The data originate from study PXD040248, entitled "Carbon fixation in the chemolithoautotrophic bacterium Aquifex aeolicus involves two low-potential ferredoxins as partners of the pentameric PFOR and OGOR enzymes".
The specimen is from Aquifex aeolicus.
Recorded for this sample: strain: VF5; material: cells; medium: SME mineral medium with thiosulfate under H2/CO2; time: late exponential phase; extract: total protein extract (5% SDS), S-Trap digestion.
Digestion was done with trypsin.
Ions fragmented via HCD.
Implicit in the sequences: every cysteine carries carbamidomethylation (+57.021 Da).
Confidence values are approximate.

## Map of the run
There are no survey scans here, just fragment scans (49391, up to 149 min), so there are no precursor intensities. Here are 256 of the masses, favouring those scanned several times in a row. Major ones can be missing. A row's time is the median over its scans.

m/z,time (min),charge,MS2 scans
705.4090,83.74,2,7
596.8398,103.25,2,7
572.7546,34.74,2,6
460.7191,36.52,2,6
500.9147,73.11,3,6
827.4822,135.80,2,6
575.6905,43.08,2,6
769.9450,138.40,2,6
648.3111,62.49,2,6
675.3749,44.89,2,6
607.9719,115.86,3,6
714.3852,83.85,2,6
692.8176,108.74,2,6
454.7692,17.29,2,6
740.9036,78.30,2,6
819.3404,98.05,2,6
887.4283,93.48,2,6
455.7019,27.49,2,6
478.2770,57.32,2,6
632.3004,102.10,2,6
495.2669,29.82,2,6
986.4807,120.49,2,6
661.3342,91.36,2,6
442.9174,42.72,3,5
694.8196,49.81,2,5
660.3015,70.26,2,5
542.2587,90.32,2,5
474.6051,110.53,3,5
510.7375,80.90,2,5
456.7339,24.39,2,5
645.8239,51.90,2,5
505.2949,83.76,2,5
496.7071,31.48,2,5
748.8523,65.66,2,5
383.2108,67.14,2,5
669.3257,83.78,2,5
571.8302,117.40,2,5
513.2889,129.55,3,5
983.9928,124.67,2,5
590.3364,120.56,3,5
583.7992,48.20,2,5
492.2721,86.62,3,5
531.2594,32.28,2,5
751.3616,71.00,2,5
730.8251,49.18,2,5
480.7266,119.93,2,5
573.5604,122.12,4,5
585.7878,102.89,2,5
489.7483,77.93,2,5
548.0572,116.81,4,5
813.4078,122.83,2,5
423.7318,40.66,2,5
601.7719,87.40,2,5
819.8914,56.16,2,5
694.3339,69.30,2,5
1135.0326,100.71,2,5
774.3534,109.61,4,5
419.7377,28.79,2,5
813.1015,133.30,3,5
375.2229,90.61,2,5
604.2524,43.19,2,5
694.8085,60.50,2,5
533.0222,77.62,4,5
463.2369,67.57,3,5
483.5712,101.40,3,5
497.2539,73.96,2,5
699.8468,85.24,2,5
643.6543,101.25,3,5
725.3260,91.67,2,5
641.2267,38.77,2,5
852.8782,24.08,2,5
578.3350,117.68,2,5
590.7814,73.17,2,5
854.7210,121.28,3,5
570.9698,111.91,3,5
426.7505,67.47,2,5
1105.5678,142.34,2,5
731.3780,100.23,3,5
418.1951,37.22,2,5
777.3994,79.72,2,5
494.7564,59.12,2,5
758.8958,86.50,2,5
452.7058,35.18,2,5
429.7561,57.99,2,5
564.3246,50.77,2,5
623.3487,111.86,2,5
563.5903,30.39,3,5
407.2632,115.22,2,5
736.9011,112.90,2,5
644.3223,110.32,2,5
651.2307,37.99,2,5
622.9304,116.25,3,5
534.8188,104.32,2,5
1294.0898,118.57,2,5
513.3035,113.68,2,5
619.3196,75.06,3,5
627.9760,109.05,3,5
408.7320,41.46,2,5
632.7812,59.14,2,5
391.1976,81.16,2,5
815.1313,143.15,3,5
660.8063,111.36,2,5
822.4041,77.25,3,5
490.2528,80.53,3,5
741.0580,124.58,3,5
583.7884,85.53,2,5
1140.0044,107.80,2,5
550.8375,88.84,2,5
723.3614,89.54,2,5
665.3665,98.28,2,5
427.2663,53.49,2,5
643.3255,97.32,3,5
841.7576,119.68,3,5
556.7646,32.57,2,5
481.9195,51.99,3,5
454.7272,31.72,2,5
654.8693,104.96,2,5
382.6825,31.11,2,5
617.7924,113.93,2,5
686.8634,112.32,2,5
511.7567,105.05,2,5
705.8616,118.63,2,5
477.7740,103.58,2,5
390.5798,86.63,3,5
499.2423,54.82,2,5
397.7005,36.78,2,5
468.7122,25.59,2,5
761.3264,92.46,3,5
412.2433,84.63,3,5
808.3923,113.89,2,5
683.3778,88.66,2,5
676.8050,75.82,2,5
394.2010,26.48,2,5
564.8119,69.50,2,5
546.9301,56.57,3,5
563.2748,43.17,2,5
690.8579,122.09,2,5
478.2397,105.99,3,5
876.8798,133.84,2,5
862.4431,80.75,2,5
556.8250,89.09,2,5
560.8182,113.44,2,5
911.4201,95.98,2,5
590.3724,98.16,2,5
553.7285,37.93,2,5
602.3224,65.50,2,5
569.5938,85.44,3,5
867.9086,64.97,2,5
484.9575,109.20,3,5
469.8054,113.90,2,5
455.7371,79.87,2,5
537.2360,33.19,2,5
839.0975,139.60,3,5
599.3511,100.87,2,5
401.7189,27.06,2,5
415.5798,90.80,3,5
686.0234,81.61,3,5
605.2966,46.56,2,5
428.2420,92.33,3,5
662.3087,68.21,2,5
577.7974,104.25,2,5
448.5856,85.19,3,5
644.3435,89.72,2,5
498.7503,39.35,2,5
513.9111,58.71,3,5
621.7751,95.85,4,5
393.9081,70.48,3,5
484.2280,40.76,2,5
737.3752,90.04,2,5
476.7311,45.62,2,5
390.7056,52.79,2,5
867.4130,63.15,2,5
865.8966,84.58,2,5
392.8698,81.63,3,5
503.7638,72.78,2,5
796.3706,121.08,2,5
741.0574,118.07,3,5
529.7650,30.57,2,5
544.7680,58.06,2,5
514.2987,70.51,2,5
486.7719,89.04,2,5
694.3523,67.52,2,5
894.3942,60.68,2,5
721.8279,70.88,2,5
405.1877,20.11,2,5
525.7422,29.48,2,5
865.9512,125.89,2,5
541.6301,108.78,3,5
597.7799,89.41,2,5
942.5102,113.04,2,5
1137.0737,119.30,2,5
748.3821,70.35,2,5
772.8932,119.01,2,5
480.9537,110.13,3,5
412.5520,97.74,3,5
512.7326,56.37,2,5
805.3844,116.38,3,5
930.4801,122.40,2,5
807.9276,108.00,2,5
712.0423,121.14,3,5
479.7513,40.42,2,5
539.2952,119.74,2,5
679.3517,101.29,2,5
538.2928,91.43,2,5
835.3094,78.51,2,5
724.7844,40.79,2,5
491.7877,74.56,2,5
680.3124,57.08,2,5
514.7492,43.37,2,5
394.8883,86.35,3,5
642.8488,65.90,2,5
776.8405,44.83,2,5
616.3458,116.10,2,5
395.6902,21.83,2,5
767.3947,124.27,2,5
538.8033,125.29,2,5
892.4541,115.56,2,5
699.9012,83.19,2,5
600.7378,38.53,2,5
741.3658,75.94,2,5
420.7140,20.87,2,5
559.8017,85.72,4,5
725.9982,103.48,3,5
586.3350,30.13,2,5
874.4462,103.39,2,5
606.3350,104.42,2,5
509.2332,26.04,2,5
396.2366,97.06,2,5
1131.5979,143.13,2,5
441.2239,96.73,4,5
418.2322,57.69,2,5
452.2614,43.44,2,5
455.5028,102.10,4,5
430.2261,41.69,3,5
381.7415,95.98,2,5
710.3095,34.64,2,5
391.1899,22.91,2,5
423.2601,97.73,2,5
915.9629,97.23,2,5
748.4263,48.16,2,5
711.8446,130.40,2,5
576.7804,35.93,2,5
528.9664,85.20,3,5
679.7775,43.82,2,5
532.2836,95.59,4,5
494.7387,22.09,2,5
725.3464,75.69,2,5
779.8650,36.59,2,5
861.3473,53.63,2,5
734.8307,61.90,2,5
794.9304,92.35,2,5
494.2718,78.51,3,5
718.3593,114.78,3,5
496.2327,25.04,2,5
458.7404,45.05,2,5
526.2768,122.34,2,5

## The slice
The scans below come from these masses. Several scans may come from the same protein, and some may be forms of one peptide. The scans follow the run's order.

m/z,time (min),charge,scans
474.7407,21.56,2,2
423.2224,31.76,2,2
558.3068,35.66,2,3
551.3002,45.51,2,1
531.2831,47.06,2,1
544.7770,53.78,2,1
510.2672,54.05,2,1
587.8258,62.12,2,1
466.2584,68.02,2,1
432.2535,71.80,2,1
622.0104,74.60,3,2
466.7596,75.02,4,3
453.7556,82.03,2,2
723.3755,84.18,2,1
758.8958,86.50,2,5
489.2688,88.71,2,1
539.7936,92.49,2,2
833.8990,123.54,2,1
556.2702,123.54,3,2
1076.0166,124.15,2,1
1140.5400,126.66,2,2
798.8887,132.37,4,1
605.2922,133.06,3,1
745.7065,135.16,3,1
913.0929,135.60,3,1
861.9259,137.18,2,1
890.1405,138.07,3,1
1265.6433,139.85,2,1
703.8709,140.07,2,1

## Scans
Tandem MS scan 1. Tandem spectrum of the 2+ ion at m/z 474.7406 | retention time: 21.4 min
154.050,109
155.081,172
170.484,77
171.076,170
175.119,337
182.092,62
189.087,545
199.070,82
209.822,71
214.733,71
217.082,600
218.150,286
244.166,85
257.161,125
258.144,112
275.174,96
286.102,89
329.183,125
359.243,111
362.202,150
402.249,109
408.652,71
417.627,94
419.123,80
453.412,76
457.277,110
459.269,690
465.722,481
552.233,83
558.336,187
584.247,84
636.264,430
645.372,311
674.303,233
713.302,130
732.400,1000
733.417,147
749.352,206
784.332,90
Best hit: SESSVGAGVR (confident)
Protein: Alanine--tRNA ligase (alaS, O67323)
What each peak is:
y_1: 175.119
a_2: 189.087
b_2-H2O: 199.070
b_2: 217.082
y_2-NH3: 257.161
b_3-H2O: 286.102
y_4: 402.249
y_5: 459.269
y_6: 558.336
y_7: 645.372
y_8: 732.400

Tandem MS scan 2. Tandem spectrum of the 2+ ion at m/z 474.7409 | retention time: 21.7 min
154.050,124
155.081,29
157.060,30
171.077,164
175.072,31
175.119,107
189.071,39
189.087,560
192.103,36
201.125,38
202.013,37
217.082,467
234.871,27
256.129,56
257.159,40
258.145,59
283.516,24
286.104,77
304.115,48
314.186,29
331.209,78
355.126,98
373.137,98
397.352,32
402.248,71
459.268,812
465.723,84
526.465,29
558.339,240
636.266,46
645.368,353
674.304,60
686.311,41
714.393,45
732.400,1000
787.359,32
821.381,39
The same precursor as scan 1 and at about the same time. The peaks in common include scan 1's b_2, y_1, y_4, y_5, y_6, y_7 and y_8.
Best hit: SESSVGAGVR (confident)
Protein: Alanine--tRNA ligase (alaS, O67323)
What each peak is:
int(SS-H2O): 157.060
int(SS): 175.072
y_1: 175.119
a_2: 189.087
b_2: 217.082
y_2-NH3: 257.159
b_3-H2O: 286.104
b_3: 304.115
y_3-NH3: 314.186
y_3: 331.209
b_4-H2O: 373.137
y_4: 402.248
y_5: 459.268
y_6: 558.339
y_7: 645.368
y_8-H2O: 714.393
y_8: 732.400

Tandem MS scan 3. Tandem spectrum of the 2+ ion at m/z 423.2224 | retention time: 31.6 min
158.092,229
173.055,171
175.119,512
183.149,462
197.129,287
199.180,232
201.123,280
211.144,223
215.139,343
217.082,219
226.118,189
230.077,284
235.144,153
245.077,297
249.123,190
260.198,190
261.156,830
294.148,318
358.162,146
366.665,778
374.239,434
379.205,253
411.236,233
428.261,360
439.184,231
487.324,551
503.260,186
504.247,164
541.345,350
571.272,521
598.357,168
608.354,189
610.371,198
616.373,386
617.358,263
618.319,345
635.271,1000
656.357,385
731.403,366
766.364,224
Best hit: no confident match

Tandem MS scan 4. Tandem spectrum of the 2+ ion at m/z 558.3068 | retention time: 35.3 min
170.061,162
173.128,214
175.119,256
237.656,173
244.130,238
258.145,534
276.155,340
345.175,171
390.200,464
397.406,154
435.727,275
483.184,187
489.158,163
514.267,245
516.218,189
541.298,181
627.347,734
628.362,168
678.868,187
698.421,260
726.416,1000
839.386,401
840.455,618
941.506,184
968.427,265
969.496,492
Best hit: RVEELVNEK (confident)
Protein: Alanine--tRNA ligase (alaS, O67323)
What each peak is:
y_2-H2O: 258.145
y_2: 276.155
y_3: 390.200
b_4: 514.267
b_5: 627.347
a_6: 698.421
b_6: 726.416
b_7: 840.455
y_8-H2O: 941.506
b_8: 969.496

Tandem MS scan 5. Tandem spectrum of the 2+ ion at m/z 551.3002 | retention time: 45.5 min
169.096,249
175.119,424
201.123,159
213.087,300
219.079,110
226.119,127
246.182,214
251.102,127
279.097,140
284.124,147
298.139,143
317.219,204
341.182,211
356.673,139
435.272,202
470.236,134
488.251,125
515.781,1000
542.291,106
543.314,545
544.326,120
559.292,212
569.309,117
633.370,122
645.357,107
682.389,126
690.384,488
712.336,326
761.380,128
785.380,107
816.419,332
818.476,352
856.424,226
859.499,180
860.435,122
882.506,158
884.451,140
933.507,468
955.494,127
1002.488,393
Best hit: APDKFPEAVK (confident)
Protein: Alanine--tRNA ligase (alaS, O67323)
What each peak is:
b_2: 169.096
int(PD): 213.087
y_2: 246.182
b_3: 284.124
int(PEA): 298.139
y_3: 317.219
int(PDK): 341.182
int(PDKF): 488.251
y_9²⁺: 515.781
precursor-H2O²⁺: 542.291
y_5: 543.314
b_5: 559.292
y_6: 690.384
b_7: 785.380
y_7: 818.476
b_8: 856.424
y_8: 933.507
b_9: 955.494

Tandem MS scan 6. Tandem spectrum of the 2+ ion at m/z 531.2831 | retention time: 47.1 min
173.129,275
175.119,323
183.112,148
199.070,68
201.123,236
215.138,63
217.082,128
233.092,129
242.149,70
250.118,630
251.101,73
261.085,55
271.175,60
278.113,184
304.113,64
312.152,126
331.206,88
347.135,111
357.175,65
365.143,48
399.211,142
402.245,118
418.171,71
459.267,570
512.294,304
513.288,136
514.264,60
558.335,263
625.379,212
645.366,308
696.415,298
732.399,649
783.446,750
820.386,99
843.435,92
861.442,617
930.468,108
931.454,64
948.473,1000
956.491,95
Relative to scan 2, the neutral mass is about 113.08 Da heavier. The peaks in common include that scan's y_1, y_3, y_4, y_5, y_6, y_7 and y_8.
Best hit: ISESSVGAGVR (confident)
Protein: Alanine--tRNA ligase (alaS, O67323)
What each peak is:
a_2: 173.129
y_1: 175.119
b_2-H2O: 183.112
int(SE-H2O): 199.070
b_2: 201.123
int(SE): 217.082
int(SES): 304.113
b_3-H2O: 312.152
y_3: 331.206
y_4: 402.245
y_5: 459.267
y_6: 558.335
y_7: 645.366
y_8: 732.399
y_9-H2O: 843.435
y_9: 861.442
y_10-H2O: 930.468
y_10-NH3: 931.454
y_10: 948.473

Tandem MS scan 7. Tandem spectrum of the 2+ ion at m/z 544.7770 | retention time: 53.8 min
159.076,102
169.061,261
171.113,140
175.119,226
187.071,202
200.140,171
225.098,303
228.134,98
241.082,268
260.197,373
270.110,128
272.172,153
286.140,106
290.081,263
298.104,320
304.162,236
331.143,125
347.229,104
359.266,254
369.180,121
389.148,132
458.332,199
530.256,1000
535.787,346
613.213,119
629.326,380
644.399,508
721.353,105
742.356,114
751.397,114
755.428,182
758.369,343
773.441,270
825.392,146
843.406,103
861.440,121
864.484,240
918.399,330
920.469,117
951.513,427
Best hit: EGEEGEVVLK (confident)
Protein: Alanine--tRNA ligase (alaS, O67323)
What each peak is:
a_2: 159.076
b_2-H2O: 169.061
b_2: 187.071
y_2: 260.197
int(GEV): 286.140
b_3-H2O: 298.104
y_3: 359.266
y_4: 458.332
b_6-H2O: 613.213
y_6: 644.399
y_7-H2O: 755.428
y_7: 773.441
Further peaks fit a co-eluting peptide: GLCEVPEER (2+, m/z 544.75): b_2 171.113, y_1 175.119, y_2 304.162, b_3 331.143, y_4 530.256, y_5 629.326, y_6 758.369, y_7 918.399

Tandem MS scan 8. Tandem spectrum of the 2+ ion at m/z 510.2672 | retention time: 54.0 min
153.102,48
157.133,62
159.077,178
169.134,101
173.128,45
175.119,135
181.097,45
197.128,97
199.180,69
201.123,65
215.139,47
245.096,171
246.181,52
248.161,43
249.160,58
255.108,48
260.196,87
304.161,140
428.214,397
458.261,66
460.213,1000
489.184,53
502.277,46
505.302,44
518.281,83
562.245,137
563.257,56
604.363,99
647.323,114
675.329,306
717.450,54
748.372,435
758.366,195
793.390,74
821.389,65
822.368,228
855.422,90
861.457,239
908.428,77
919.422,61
Best hit: SALTEEELK (confident)
Protein: Alanine--tRNA ligase (alaS, O67323)
What each peak is:
b_2: 159.077
y_2: 260.196
int(TEEE): 489.184
y_4: 518.281
y_5: 647.323
y_6: 748.372
y_7: 861.457

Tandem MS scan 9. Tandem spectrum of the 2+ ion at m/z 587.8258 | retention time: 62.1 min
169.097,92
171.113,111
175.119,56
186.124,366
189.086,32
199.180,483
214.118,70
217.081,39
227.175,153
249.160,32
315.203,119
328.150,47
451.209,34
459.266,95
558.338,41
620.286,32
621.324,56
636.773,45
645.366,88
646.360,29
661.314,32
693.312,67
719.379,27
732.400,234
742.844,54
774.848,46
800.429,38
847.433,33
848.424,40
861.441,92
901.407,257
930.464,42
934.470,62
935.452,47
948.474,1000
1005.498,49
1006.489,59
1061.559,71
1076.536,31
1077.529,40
Compared with scan 6, the neutral mass is about 113.09 Da heavier. Shared peaks include that scan's y_1, y_5, y_6, y_7, y_8, y_9 and y_10.
Best hit: IISESSVGAGVR (confident)
Protein: Alanine--tRNA ligase (alaS, O67323)
What each peak is:
y_1: 175.119
int(SE-CO): 189.086
a_2: 199.180
int(SE): 217.081
b_2: 227.175
y_5: 459.266
y_6: 558.338
y_7: 645.366
y_8: 732.400
y_9: 861.441
y_10-H2O: 930.464
y_10: 948.474
y_11: 1061.559

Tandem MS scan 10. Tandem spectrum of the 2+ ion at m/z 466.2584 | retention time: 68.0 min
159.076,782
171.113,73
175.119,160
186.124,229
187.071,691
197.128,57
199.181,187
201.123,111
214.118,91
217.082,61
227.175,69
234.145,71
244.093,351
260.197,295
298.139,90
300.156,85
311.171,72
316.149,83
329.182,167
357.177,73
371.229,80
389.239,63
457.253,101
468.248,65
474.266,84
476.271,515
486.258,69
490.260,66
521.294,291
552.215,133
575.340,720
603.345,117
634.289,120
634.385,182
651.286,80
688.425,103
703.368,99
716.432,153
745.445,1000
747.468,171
Best hit: GEGLVSELK (confident)
Protein: Alanine--tRNA ligase (alaS, O67323)
What each peak is:
a_2: 159.076
int(GL): 171.113
b_2: 187.071
int(SE): 217.082
b_3: 244.093
y_2: 260.197
int(VSE-H2O): 298.139
int(EGL): 300.156
int(VSE): 316.149
a_4: 329.182
b_4: 357.177
y_3-H2O: 371.229
y_3: 389.239
precursor-H2O²⁺: 457.253
y_4: 476.271
y_5: 575.340
y_6: 688.425
y_7: 745.445

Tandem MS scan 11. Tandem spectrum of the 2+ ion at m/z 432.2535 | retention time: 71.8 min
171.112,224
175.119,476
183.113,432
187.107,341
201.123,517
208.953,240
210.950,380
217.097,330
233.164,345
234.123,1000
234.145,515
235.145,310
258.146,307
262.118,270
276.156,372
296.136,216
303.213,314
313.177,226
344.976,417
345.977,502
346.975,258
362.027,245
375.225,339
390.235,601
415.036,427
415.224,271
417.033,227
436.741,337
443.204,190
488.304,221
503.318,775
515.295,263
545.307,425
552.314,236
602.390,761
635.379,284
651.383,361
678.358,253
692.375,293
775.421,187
Best hit: NFVIGVSK (confident)
Protein: Alanine--tRNA ligase (alaS, O67323)
What each peak is:
y_4-NH3²⁺: 187.107
a_2: 234.123
y_2: 234.145
b_2: 262.118
y_4: 390.235
y_5: 503.318
y_6: 602.390

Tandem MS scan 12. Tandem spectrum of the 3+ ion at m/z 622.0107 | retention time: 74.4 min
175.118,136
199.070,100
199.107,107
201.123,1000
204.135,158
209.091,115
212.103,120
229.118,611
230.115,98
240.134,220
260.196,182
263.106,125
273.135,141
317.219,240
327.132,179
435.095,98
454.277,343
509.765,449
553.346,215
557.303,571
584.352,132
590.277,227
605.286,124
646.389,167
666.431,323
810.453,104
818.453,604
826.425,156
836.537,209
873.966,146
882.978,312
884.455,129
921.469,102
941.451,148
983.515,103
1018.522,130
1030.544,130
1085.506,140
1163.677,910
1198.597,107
Best hit: VEDTQKPTEGIIVHIGK (confident)
Protein: Alanine--tRNA ligase (alaS, O67323)
What each peak is:
int(PT): 199.107
a_2: 201.123
y_2: 204.135
int(TQ-H2O): 212.103
b_2: 229.118
int(TQ): 230.115
y_3: 317.219
y_4: 454.277
y_5: 553.346
y_12²⁺: 646.389
y_6: 666.431
y_15²⁺: 818.453
y_8: 836.537
y_16-H2O²⁺: 873.966
y_16²⁺: 882.978
b_10: 1085.506
y_11: 1163.677
b_11: 1198.597

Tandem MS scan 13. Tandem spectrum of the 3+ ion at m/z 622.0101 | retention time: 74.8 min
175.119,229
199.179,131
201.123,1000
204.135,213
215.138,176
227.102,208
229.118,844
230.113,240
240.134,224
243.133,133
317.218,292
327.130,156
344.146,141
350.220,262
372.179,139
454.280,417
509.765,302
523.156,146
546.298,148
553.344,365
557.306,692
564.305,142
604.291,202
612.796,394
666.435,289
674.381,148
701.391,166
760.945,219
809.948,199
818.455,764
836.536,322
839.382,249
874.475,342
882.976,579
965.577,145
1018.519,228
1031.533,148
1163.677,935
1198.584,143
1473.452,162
The same precursor as scan 12 and at about the same time. Shared peaks include scan 12's y_3, y_4, y_5, y_6, y_8, y_11, y_15²⁺ and y_16²⁺.
Best hit: VEDTQKPTEGIIVHIGK (confident)
Protein: Alanine--tRNA ligase (alaS, O67323)
What each peak is:
a_2: 201.123
y_2: 204.135
b_2: 229.118
int(TQ): 230.113
y_3: 317.218
b_3: 344.146
int(IVH): 350.220
y_4: 454.280
y_5: 553.344
y_6: 666.435
y_14²⁺: 760.945
y_15-NH3²⁺: 809.948
y_15²⁺: 818.455
y_8: 836.536
y_16-NH3²⁺: 874.475
y_16²⁺: 882.976
y_9: 965.577
y_11: 1163.677
b_11: 1198.584

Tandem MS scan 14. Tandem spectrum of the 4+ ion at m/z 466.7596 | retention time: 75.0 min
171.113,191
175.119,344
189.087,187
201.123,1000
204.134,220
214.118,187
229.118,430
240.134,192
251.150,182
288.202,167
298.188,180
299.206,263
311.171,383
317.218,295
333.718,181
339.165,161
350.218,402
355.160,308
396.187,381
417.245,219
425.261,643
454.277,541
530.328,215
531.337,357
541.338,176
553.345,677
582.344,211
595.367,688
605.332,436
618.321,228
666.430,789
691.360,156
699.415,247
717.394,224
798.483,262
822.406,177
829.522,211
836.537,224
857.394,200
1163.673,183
The same neutral mass as scan 13, at another charge and at about the same time. Recurring here: that scan's b_2, y_2, y_3, y_4, y_5, y_6, y_8 and y_11.
Best hit: VEDTQKPTEGIIVHIGK (confident)
Protein: Alanine--tRNA ligase (alaS, O67323)
What each peak is:
a_2: 201.123
y_2: 204.134
b_2: 229.118
y_3-H2O: 299.206
y_3: 317.218
y_6²⁺: 333.718
int(IVH): 350.218
y_4: 454.277
y_5: 553.345
y_11²⁺: 582.344
y_6: 666.430
y_8: 836.537
y_11: 1163.673

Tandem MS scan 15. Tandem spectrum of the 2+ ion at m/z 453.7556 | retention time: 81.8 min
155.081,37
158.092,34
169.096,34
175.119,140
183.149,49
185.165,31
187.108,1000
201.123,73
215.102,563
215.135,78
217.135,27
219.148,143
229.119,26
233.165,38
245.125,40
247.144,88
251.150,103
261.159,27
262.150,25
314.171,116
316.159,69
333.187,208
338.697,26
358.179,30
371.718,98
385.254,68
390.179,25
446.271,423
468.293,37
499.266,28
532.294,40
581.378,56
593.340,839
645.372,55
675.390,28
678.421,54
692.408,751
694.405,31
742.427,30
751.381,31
Best hit: DVVFIASR (confident)
Protein: Alanine--tRNA ligase (alaS, O67323)
What each peak is:
y_1-NH3: 158.092
y_1: 175.119
a_2: 187.108
b_2: 215.102
int(VF-CO): 219.148
int(FI-CO): 233.165
y_2-NH3: 245.125
int(VF): 247.144
int(FI): 261.159
y_2: 262.150
b_3: 314.171
y_3-NH3: 316.159
y_3: 333.187
y_4: 446.271
y_5: 593.340
y_6: 692.408

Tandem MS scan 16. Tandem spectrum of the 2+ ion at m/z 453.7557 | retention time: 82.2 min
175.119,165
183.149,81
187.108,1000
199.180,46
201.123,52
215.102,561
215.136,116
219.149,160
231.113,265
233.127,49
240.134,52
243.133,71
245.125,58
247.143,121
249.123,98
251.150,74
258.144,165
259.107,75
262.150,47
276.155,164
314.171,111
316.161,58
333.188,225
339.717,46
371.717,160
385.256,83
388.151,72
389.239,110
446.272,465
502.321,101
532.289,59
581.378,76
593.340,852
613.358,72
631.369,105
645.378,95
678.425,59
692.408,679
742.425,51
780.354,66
The same precursor as scan 15 and at about the same time. Shared peaks include that scan's b_2, b_3, y_1, y_2, y_3, y_4, y_5 and y_6.
Best hit: DVVFIASR (confident)
Protein: Alanine--tRNA ligase (alaS, O67323)
What each peak is:
y_1: 175.119
a_2: 187.108
b_2: 215.102
int(VF-CO): 219.149
y_2-NH3: 245.125
int(VF): 247.143
y_2: 262.150
b_3: 314.171
y_3-NH3: 316.161
y_3: 333.188
y_4: 446.272
y_5: 593.340
y_6: 692.408

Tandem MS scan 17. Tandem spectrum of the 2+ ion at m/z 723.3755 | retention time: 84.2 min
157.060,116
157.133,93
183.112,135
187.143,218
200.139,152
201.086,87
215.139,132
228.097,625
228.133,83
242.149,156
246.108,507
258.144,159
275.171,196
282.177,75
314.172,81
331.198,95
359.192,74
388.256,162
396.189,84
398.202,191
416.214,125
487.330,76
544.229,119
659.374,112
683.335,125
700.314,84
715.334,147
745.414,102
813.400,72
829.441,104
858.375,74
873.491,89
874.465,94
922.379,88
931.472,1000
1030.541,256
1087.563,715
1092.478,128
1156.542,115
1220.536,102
Best hit: SSALGVGEEEVIQK (confident)
Protein: Alanine--tRNA ligase (alaS, O67323)
What each peak is:
b_2-H2O: 157.060
b_3-H2O: 228.097
int(IQ): 242.149
b_3: 246.108
y_2-NH3: 258.144
y_2: 275.171
a_4: 331.198
b_4: 359.192
y_3: 388.256
b_5-H2O: 398.202
b_5: 416.214
b_8-H2O: 683.335
y_6: 745.414
y_8: 931.472
y_9: 1030.541
y_10: 1087.563

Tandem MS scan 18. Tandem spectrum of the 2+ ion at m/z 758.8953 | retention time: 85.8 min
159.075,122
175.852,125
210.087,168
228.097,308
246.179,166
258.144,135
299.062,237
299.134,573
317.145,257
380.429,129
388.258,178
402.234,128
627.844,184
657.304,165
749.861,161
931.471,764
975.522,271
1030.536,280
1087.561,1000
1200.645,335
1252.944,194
Compared with scan 17, the neutral mass is about 71.04 Da heavier. Shared peaks include scan 17's y_3, y_8, y_9 and y_10. Shifted by that mass: that scan's b_3 to 317.145 (b_4 here).
Best hit: ASSALGVGEEEVIQK (fairly confident)
Protein: Alanine--tRNA ligase (alaS, O67323)
What each peak is:
b_2: 159.075
b_3-H2O: 228.097
y_2-NH3: 258.144
b_4-H2O: 299.134
b_4: 317.145
y_3: 388.258
y_8: 931.471
y_9: 1030.536
y_10: 1087.561
y_11: 1200.645

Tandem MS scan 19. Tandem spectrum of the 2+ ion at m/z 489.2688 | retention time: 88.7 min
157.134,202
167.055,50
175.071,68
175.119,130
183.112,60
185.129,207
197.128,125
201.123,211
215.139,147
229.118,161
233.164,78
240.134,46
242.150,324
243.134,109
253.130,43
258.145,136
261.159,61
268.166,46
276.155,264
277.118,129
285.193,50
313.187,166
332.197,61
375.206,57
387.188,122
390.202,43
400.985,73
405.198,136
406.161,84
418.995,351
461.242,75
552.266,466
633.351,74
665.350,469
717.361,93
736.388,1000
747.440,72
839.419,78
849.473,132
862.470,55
Best hit: GAIAIFEEK (confident)
Protein: Alanine--tRNA ligase (alaS, O67323)
What each peak is:
int(AI-CO): 157.134
int(AI): 185.129
int(IF-CO): 233.164
b_3: 242.150
y_2-H2O: 258.145
int(IF): 261.159
y_2: 276.155
int(FE): 277.118
a_4: 285.193
b_4: 313.187
int(AIF): 332.197
y_3-H2O: 387.188
int(IFE): 390.202
y_3: 405.198
int(FEE): 406.161
int(AIFE): 461.242
y_4: 552.266
y_5: 665.350
y_6: 736.388
y_7: 849.473

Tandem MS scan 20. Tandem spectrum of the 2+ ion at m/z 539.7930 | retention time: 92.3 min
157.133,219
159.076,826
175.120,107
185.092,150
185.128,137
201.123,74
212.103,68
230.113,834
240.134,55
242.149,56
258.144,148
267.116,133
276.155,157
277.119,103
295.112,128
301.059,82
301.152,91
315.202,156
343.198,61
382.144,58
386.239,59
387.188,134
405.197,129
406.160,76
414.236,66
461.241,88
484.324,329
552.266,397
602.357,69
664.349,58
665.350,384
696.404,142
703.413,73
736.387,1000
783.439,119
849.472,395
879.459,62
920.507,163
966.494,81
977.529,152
Relative to scan 19, this peptide measures about 101.05 Da heavier. Shared peaks include scan 19's y_2, y_3, y_4, y_5, y_6 and y_7. Shifted by that mass: scan 19's b_3 to 343.198 (b_4 here), b_4 to 414.236 (b_5 here).
Best hit: TGAIAIFEEK (confident)
Protein: Alanine--tRNA ligase (alaS, O67323)
What each peak is:
int(AI-CO): 157.133
b_2: 159.076
int(AI): 185.128
b_3-H2O: 212.103
b_3: 230.113
int(GAI): 242.149
y_2-H2O: 258.144
y_2: 276.155
int(FE): 277.119
a_4: 315.202
b_4: 343.198
a_5: 386.239
y_3-H2O: 387.188
y_3: 405.197
int(FEE): 406.160
b_5: 414.236
int(AIFE): 461.241
y_4: 552.266
y_5: 665.350
y_6: 736.387
y_7: 849.472
y_8: 920.507
y_9: 977.529

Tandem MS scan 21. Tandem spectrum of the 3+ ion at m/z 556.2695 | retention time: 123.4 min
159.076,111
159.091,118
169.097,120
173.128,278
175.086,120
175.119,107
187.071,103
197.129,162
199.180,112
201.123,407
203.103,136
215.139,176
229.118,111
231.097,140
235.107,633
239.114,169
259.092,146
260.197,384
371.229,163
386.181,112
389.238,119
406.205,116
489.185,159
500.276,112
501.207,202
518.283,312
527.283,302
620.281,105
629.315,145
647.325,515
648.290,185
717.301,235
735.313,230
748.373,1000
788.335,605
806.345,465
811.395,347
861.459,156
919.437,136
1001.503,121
Against scan 8, this peptide measures about 647.27 Da heavier. The peaks in common include that scan's y_2, y_4, y_5, y_6 and y_7. Moved by the same mass: that scan's b_2 to 806.345 (b_7 here).
Best hit: DFTHFSALTEEELK (confident)
Protein: Alanine--tRNA ligase (alaS, O67323)
What each peak is:
int(SA): 159.076
int(LT-H2O): 197.129
int(TE-CO): 203.103
int(LT): 215.139
int(TE): 231.097
a_2: 235.107
int(TH): 239.114
int(EE): 259.092
y_2: 260.197
y_3-H2O: 371.229
int(FTH): 386.181
y_3: 389.238
int(TEEE): 489.185
y_4-H2O: 500.276
b_4: 501.207
y_4: 518.283
a_5: 620.281
y_5-H2O: 629.315
y_5: 647.325
b_5: 648.290
b_6-H2O: 717.301
b_6: 735.313
y_6: 748.373
b_7-H2O: 788.335
b_7: 806.345
y_7: 861.459
b_8: 919.437
y_9-H2O: 1001.503

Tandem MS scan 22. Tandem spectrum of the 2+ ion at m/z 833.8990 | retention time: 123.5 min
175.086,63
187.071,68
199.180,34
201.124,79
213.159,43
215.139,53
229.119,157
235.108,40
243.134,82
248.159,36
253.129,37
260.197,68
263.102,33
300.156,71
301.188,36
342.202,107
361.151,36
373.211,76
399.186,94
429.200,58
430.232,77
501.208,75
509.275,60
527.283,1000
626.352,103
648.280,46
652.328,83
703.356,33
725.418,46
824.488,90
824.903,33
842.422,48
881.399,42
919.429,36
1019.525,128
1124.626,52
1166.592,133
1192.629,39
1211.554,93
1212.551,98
Same neutral mass as scan 21, at another charge and at about the same time. Recurring here: scan 21's b_4, b_5, b_8 and y_2.
Best hit: DFTHFSALTEEELK (fairly confident)
Protein: Alanine--tRNA ligase (alaS, O67323)
What each peak is:
a_2: 235.108
y_2: 260.197
b_2: 263.102
b_4: 501.208
b_5: 648.280
y_11²⁺: 652.328
precursor-H2O²⁺: 824.903
b_8: 919.429
y_9: 1019.525
y_10: 1166.592

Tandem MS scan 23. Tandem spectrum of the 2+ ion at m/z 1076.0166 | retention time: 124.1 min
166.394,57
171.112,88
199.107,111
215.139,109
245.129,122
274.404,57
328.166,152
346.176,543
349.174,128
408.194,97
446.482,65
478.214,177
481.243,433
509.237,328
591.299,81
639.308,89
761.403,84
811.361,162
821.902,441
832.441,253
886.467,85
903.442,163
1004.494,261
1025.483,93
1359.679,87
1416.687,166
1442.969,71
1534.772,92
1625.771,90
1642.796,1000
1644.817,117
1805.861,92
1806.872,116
Best hit: TPFYPEGGGQIGDAGIIESDK (confident)
Protein: Alanine--tRNA ligase (alaS, O67323)
What each peak is:
a_2: 171.112
b_2: 199.107
int(PF): 245.129
b_3-H2O: 328.166
b_3: 346.176
y_3: 349.174
int(PFY): 408.194
y_4: 478.214
a_4: 481.243
b_4: 509.237
y_5: 591.299
y_7: 761.403
y_17²⁺: 821.902
y_8: 832.441
y_18²⁺: 903.442
y_10: 1004.494
y_20²⁺: 1025.483
y_14: 1359.679
y_15: 1416.687
y_17-NH3: 1625.771
y_17: 1642.796
y_18: 1805.861
y_18 13C: 1806.872

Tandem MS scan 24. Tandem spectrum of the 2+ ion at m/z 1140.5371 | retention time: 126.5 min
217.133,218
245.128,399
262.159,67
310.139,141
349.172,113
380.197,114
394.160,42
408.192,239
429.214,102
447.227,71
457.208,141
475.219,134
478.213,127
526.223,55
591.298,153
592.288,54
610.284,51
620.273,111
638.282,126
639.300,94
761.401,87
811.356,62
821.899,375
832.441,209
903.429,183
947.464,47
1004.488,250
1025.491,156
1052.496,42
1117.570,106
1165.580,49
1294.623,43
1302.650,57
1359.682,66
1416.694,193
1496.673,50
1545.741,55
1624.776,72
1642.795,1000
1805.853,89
Compared with scan 23, this peptide measures about 129.04 Da heavier. Recurring here: scan 23's y_10, y_14, y_15, y_17, y_17²⁺, y_18, y_18²⁺ and y_20²⁺. Moved by the same mass: scan 23's b_3 to 475.219 (b_4 here), b_4 to 638.282 (b_5 here).
Best hit: ETPFYPEGGGQIGDAGIIESDK (confident)
Protein: Alanine--tRNA ligase (alaS, O67323)
What each peak is:
int(PF-CO): 217.133
int(PF): 245.128
b_3-H2O: 310.139
y_3: 349.172
int(PFY): 408.192
a_4: 447.227
b_4-H2O: 457.208
b_4: 475.219
y_4: 478.213
int(PEGGGQ): 526.223
y_5: 591.298
a_5: 610.284
b_5-H2O: 620.273
b_5: 638.282
y_7: 761.401
y_17²⁺: 821.899
y_8: 832.441
y_18²⁺: 903.429
y_9: 947.464
y_10: 1004.488
y_20²⁺: 1025.491
y_11: 1117.570
y_13: 1302.650
y_14: 1359.682
y_15: 1416.694
y_16: 1545.741
y_17-H2O: 1624.776
y_17: 1642.795
y_18: 1805.853

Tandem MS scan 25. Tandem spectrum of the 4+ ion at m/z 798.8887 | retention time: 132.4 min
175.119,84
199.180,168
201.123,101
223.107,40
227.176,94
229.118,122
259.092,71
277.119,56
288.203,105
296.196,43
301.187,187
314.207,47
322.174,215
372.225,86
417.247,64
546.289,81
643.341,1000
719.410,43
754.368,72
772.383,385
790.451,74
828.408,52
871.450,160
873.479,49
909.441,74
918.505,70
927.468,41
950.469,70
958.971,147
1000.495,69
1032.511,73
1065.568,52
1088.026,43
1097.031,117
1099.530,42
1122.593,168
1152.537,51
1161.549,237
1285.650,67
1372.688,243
Best hit: EVVKEENVGDFTLHYGVFEEVEPEELR (confident)
Protein: Alanine--tRNA ligase (alaS, O67323)
What each peak is:
y_1: 175.119
a_2: 201.123
b_2: 229.118
int(EE): 259.092
int(FE): 277.119
y_2: 288.203
y_5²⁺: 322.174
y_3: 417.247
y_4: 546.289
y_5: 643.341
y_6-H2O: 754.368
y_6: 772.383
b_7: 828.408
y_7: 871.450
b_16²⁺: 909.441
b_8: 927.468
b_17-NH3²⁺: 950.469
b_17²⁺: 958.971
y_8: 1000.495
b_18²⁺: 1032.511
b_19-H2O²⁺: 1088.026
b_19²⁺: 1097.031
b_10: 1099.530
b_20-H2O²⁺: 1152.537
b_20²⁺: 1161.549

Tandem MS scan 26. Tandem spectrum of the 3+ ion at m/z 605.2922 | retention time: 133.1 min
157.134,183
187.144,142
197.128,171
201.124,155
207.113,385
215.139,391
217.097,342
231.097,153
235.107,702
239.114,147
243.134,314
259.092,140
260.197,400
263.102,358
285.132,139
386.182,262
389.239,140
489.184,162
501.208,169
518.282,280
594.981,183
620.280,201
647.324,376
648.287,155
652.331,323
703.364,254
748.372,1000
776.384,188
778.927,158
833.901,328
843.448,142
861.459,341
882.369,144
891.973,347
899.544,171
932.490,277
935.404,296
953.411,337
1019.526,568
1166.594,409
Compared with scan 21, this peptide measures about 147.07 Da heavier. Recurring here: scan 21's y_2, y_3, y_4, y_5, y_6 and y_7. Moved by the same mass: that scan's b_7 to 953.411 (b_8 here).
Best hit: FDFTHFSALTEEELK (confident)
Protein: Alanine--tRNA ligase (alaS, O67323)
What each peak is:
int(LT-CO): 187.144
int(LT-H2O): 197.128
int(LT): 215.139
int(TE): 231.097
a_2: 235.107
int(TH): 239.114
int(EL): 243.134
int(EE): 259.092
y_2: 260.197
b_2: 263.102
int(HF): 285.132
int(FTH): 386.182
y_3: 389.239
int(TEEE): 489.184
int(DFTH): 501.208
y_4: 518.282
y_5: 647.324
y_11²⁺: 652.331
y_6: 748.372
y_13²⁺: 776.384
y_14²⁺: 833.901
y_7-H2O: 843.448
y_7: 861.459
y_8: 932.490
b_8-H2O: 935.404
b_8: 953.411
y_9: 1019.526
y_10: 1166.594

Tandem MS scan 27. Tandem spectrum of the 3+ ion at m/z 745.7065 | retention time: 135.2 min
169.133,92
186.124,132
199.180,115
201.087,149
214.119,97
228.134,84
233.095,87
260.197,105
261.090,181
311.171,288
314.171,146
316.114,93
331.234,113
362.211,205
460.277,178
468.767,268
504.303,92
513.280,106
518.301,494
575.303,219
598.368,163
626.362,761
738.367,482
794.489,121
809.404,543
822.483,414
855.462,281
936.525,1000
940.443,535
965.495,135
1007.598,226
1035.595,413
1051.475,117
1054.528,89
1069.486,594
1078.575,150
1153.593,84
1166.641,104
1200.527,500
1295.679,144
Best hit: IRENLPVNVMEMAYDEALK (confident)
Protein: Alanine--tRNA ligase (alaS, O67323)
What each peak is:
int(VN-CO): 186.124
int(EA): 201.087
int(VN): 214.119
int(NL): 228.134
int(ME-CO): 233.095
y_2: 260.197
int(ME): 261.090
int(PVN): 311.171
int(EAL): 314.171
int(DEA): 316.114
y_3: 331.234
b_6²⁺: 362.211
y_4: 460.277
b_8²⁺: 468.767
b_4: 513.280
b_9²⁺: 518.301
y_5: 575.303
a_5: 598.368
b_5: 626.362
y_6: 738.367
a_7: 794.489
y_7: 809.404
b_7: 822.483
b_8: 936.525
y_8: 940.443
a_9: 1007.598
b_9: 1035.595
y_9-H2O: 1051.475
y_9: 1069.486
b_10: 1166.641
y_10: 1200.527
b_11: 1295.679

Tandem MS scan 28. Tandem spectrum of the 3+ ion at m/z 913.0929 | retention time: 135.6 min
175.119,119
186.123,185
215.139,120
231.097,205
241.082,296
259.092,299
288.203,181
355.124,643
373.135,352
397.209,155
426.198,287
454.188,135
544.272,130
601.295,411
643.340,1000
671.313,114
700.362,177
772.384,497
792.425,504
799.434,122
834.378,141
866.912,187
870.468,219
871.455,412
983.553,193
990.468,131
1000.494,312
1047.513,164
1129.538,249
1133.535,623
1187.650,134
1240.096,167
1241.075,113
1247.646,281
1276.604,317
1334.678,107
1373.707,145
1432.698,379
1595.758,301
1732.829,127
Relative to scan 25, the neutral mass is about 455.27 Da lighter. Shared peaks include scan 25's y_1, y_2, y_5, y_6, y_7 and y_8. Moved by the same mass: that scan's b_7 to 373.135 (b_3 here).
Best hit: EENVGDFTLHYGVFEEVEPEELR (confident)
Protein: Alanine--tRNA ligase (alaS, O67323)
What each peak is:
y_1: 175.119
int(TL): 215.139
a_2: 231.097
b_2-H2O: 241.082
b_2: 259.092
y_2: 288.203
b_3-H2O: 355.124
b_3: 373.135
b_4-H2O: 454.188
y_5: 643.340
y_6: 772.384
y_14²⁺: 866.912
y_7: 871.455
y_8: 1000.494
y_17²⁺: 1047.513
y_9: 1129.538
y_19²⁺: 1133.535
y_21²⁺: 1240.096
y_10: 1276.604
y_12: 1432.698
y_13: 1595.758
y_14: 1732.829

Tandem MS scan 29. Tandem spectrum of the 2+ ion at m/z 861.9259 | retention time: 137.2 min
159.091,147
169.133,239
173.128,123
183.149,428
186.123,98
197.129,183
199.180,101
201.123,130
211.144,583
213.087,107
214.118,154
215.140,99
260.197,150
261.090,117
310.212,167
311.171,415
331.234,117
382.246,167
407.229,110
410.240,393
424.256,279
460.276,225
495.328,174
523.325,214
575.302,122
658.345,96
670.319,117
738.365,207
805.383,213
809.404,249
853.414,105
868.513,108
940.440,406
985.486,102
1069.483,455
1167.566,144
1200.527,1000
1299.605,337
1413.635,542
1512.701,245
Against scan 27, the neutral mass is about 512.26 Da lighter. Recurring here: that scan's y_3, y_4, y_5, y_6, y_7, y_8, y_9 and y_10. Moved by the same mass: scan 27's b_8 to 424.256 (b_4 here), b_9 to 523.325 (b_5 here).
Best hit: LPVNVMEMAYDEALK (confident)
Protein: Alanine--tRNA ligase (alaS, O67323)
What each peak is:
int(PV-CO): 169.133
a_2: 183.149
int(VN-CO): 186.123
int(PV): 197.129
b_2: 211.144
int(VN): 214.118
y_2: 260.197
int(ME): 261.090
b_3: 310.212
int(PVN): 311.171
y_3: 331.234
b_4-NH3: 407.229
int(PVNV): 410.240
b_4: 424.256
y_4: 460.276
a_5: 495.328
b_5: 523.325
y_5: 575.302
int(PVNVME): 670.319
y_6: 738.365
y_14²⁺: 805.383
y_7: 809.404
precursor-NH3²⁺: 853.414
y_8: 940.440
b_9: 985.486
y_9: 1069.483
y_10: 1200.527
y_11: 1299.605
y_12: 1413.635
y_13: 1512.701

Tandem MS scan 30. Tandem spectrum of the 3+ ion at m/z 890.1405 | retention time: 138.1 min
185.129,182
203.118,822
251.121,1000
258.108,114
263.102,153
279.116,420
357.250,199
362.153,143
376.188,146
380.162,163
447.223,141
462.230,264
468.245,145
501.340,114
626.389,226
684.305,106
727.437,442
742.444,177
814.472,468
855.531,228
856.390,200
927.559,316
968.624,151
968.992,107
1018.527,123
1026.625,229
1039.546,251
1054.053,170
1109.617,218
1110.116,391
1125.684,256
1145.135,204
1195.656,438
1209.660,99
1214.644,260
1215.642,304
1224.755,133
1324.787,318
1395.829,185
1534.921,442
Best hit: FMTAGNDFIHPNVVVVLSPELQIK (fairly confident)
Protein: SCO family protein (aq_2194, O67938)
What each peak is:
a_2: 251.121
b_2: 279.116
b_3-H2O: 362.153
b_3: 380.162
int(PELQ): 468.245
y_4: 501.340
y_6: 727.437
y_7: 814.472
y_8: 927.559
y_9: 1026.625
y_20²⁺: 1109.617
y_20²⁺ 13C: 1110.116
y_10: 1125.684
y_21²⁺: 1145.135
y_22²⁺: 1195.656
y_11: 1224.755
y_14: 1534.921
Further peaks fit a co-eluting peptide: FDIALAVEADGVHLPEQSFPPSVVK (3+, m/z 889.14): b_2 263.102, b_3 376.188, b_4 447.223, y_6 626.389, y_11 1214.644

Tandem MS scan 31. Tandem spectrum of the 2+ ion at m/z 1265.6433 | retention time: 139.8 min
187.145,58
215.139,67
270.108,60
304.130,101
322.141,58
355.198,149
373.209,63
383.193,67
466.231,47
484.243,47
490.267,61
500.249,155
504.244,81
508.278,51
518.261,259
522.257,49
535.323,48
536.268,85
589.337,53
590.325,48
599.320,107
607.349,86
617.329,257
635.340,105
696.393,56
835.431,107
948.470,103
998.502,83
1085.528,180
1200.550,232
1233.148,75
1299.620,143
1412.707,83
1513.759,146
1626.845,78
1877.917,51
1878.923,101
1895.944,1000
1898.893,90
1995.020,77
Best hit: TLGTYVPGDITLVDSYGNEFQLK (confident)
Protein: SCO family protein (aq_2194, O67938)
What each peak is:
a_2: 187.145
b_2: 215.139
int(PGD): 270.108
int(GTY-H2O): 304.130
int(GTY): 322.141
b_4-H2O: 355.198
b_4: 373.209
int(PGDI): 383.193
int(PGDIT): 484.243
a_5: 508.278
b_5-H2O: 518.261
y_4: 535.323
b_5: 536.268
a_6: 607.349
b_6-H2O: 617.329
b_6: 635.340
y_7: 835.431
y_17²⁺: 948.470
y_8: 998.502
y_9: 1085.528
y_10: 1200.550
y_11: 1299.620
y_12: 1412.707
y_13: 1513.759
y_14: 1626.845
y_17-H2O: 1877.917
y_17-NH3: 1878.923
y_17: 1895.944
y_18: 1995.020

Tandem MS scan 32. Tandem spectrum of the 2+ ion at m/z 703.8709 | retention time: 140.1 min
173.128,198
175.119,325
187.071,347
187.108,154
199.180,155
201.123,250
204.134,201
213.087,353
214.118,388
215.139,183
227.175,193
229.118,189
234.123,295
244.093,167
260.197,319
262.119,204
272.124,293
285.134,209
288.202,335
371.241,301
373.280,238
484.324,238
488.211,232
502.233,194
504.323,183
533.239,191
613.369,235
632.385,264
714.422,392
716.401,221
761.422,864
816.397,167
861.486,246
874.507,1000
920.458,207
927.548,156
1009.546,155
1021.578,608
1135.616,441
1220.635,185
Best hit: GDVNFLEQMLLK (confident)
Protein: Uncharacterized protein aq_058 (aq_058, O66470)
What each peak is:
y_2: 260.197
b_3: 272.124
y_3: 373.280
int(LEQM): 502.233
y_4: 504.323
b_5: 533.239
y_5: 632.385
y_6: 761.422
y_7: 874.507
y_8: 1021.578
y_9: 1135.616

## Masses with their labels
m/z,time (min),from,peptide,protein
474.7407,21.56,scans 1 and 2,SESSVGAGVR,alaS
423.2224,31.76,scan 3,unassigned,-
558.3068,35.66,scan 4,RVEELVNEK,alaS
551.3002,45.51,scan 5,APDKFPEAVK,alaS
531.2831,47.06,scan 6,ISESSVGAGVR,alaS
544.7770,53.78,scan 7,EGEEGEVVLK,alaS
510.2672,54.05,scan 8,SALTEEELK,alaS
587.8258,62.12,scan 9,IISESSVGAGVR,alaS
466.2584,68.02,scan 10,GEGLVSELK,alaS
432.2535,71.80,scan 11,NFVIGVSK,alaS
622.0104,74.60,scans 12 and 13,VEDTQKPTEGIIVHIGK,alaS
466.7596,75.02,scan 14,VEDTQKPTEGIIVHIGK,alaS
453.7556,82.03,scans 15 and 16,DVVFIASR,alaS
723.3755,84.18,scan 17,SSALGVGEEEVIQK,alaS
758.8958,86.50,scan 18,ASSALGVGEEEVIQK,alaS
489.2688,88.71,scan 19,GAIAIFEEK,alaS
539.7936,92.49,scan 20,TGAIAIFEEK,alaS
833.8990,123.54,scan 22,DFTHFSALTEEELK,alaS
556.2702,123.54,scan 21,DFTHFSALTEEELK,alaS
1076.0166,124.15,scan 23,TPFYPEGGGQIGDAGIIESDK,alaS
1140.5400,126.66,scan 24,ETPFYPEGGGQIGDAGIIESDK,alaS
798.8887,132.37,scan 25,EVVKEENVGDFTLHYGVFEEVEPEELR,alaS
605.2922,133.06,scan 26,FDFTHFSALTEEELK,alaS
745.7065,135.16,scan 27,IRENLPVNVMEMAYDEALK,alaS
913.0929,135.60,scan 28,EENVGDFTLHYGVFEEVEPEELR,alaS
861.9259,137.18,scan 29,LPVNVMEMAYDEALK,alaS
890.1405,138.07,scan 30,FMTAGNDFIHPNVVVVLSPELQIK,SCO family protein (O67938)
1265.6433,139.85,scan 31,TLGTYVPGDITLVDSYGNEFQLK,SCO family protein (O67938)
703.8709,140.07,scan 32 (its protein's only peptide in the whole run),GDVNFLEQMLLK,aq_058 (rests on one peptide)

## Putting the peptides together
- Scans 1, 2, 4, 5, 6, 7, 8, 9, 10, 11, 12, 13, 14, 15, 16, 17, 18, 19, 20, 21, 22, 23, 24, 25, 26, 27, 28 and 29: 23 peptides of Alanine--tRNA ligase (alaS, O67323). These scans cover residues 470-510, 515-531, 591-643, 677-688, 712-726, 755-781, 794-801, 807-814 and 850-859 of its 867 residues.
- Scans 30 and 31: 2 peptides of SCO family protein (aq_2194, O67938). These scans cover residues 30-52 and 145-168 of its 232 residues.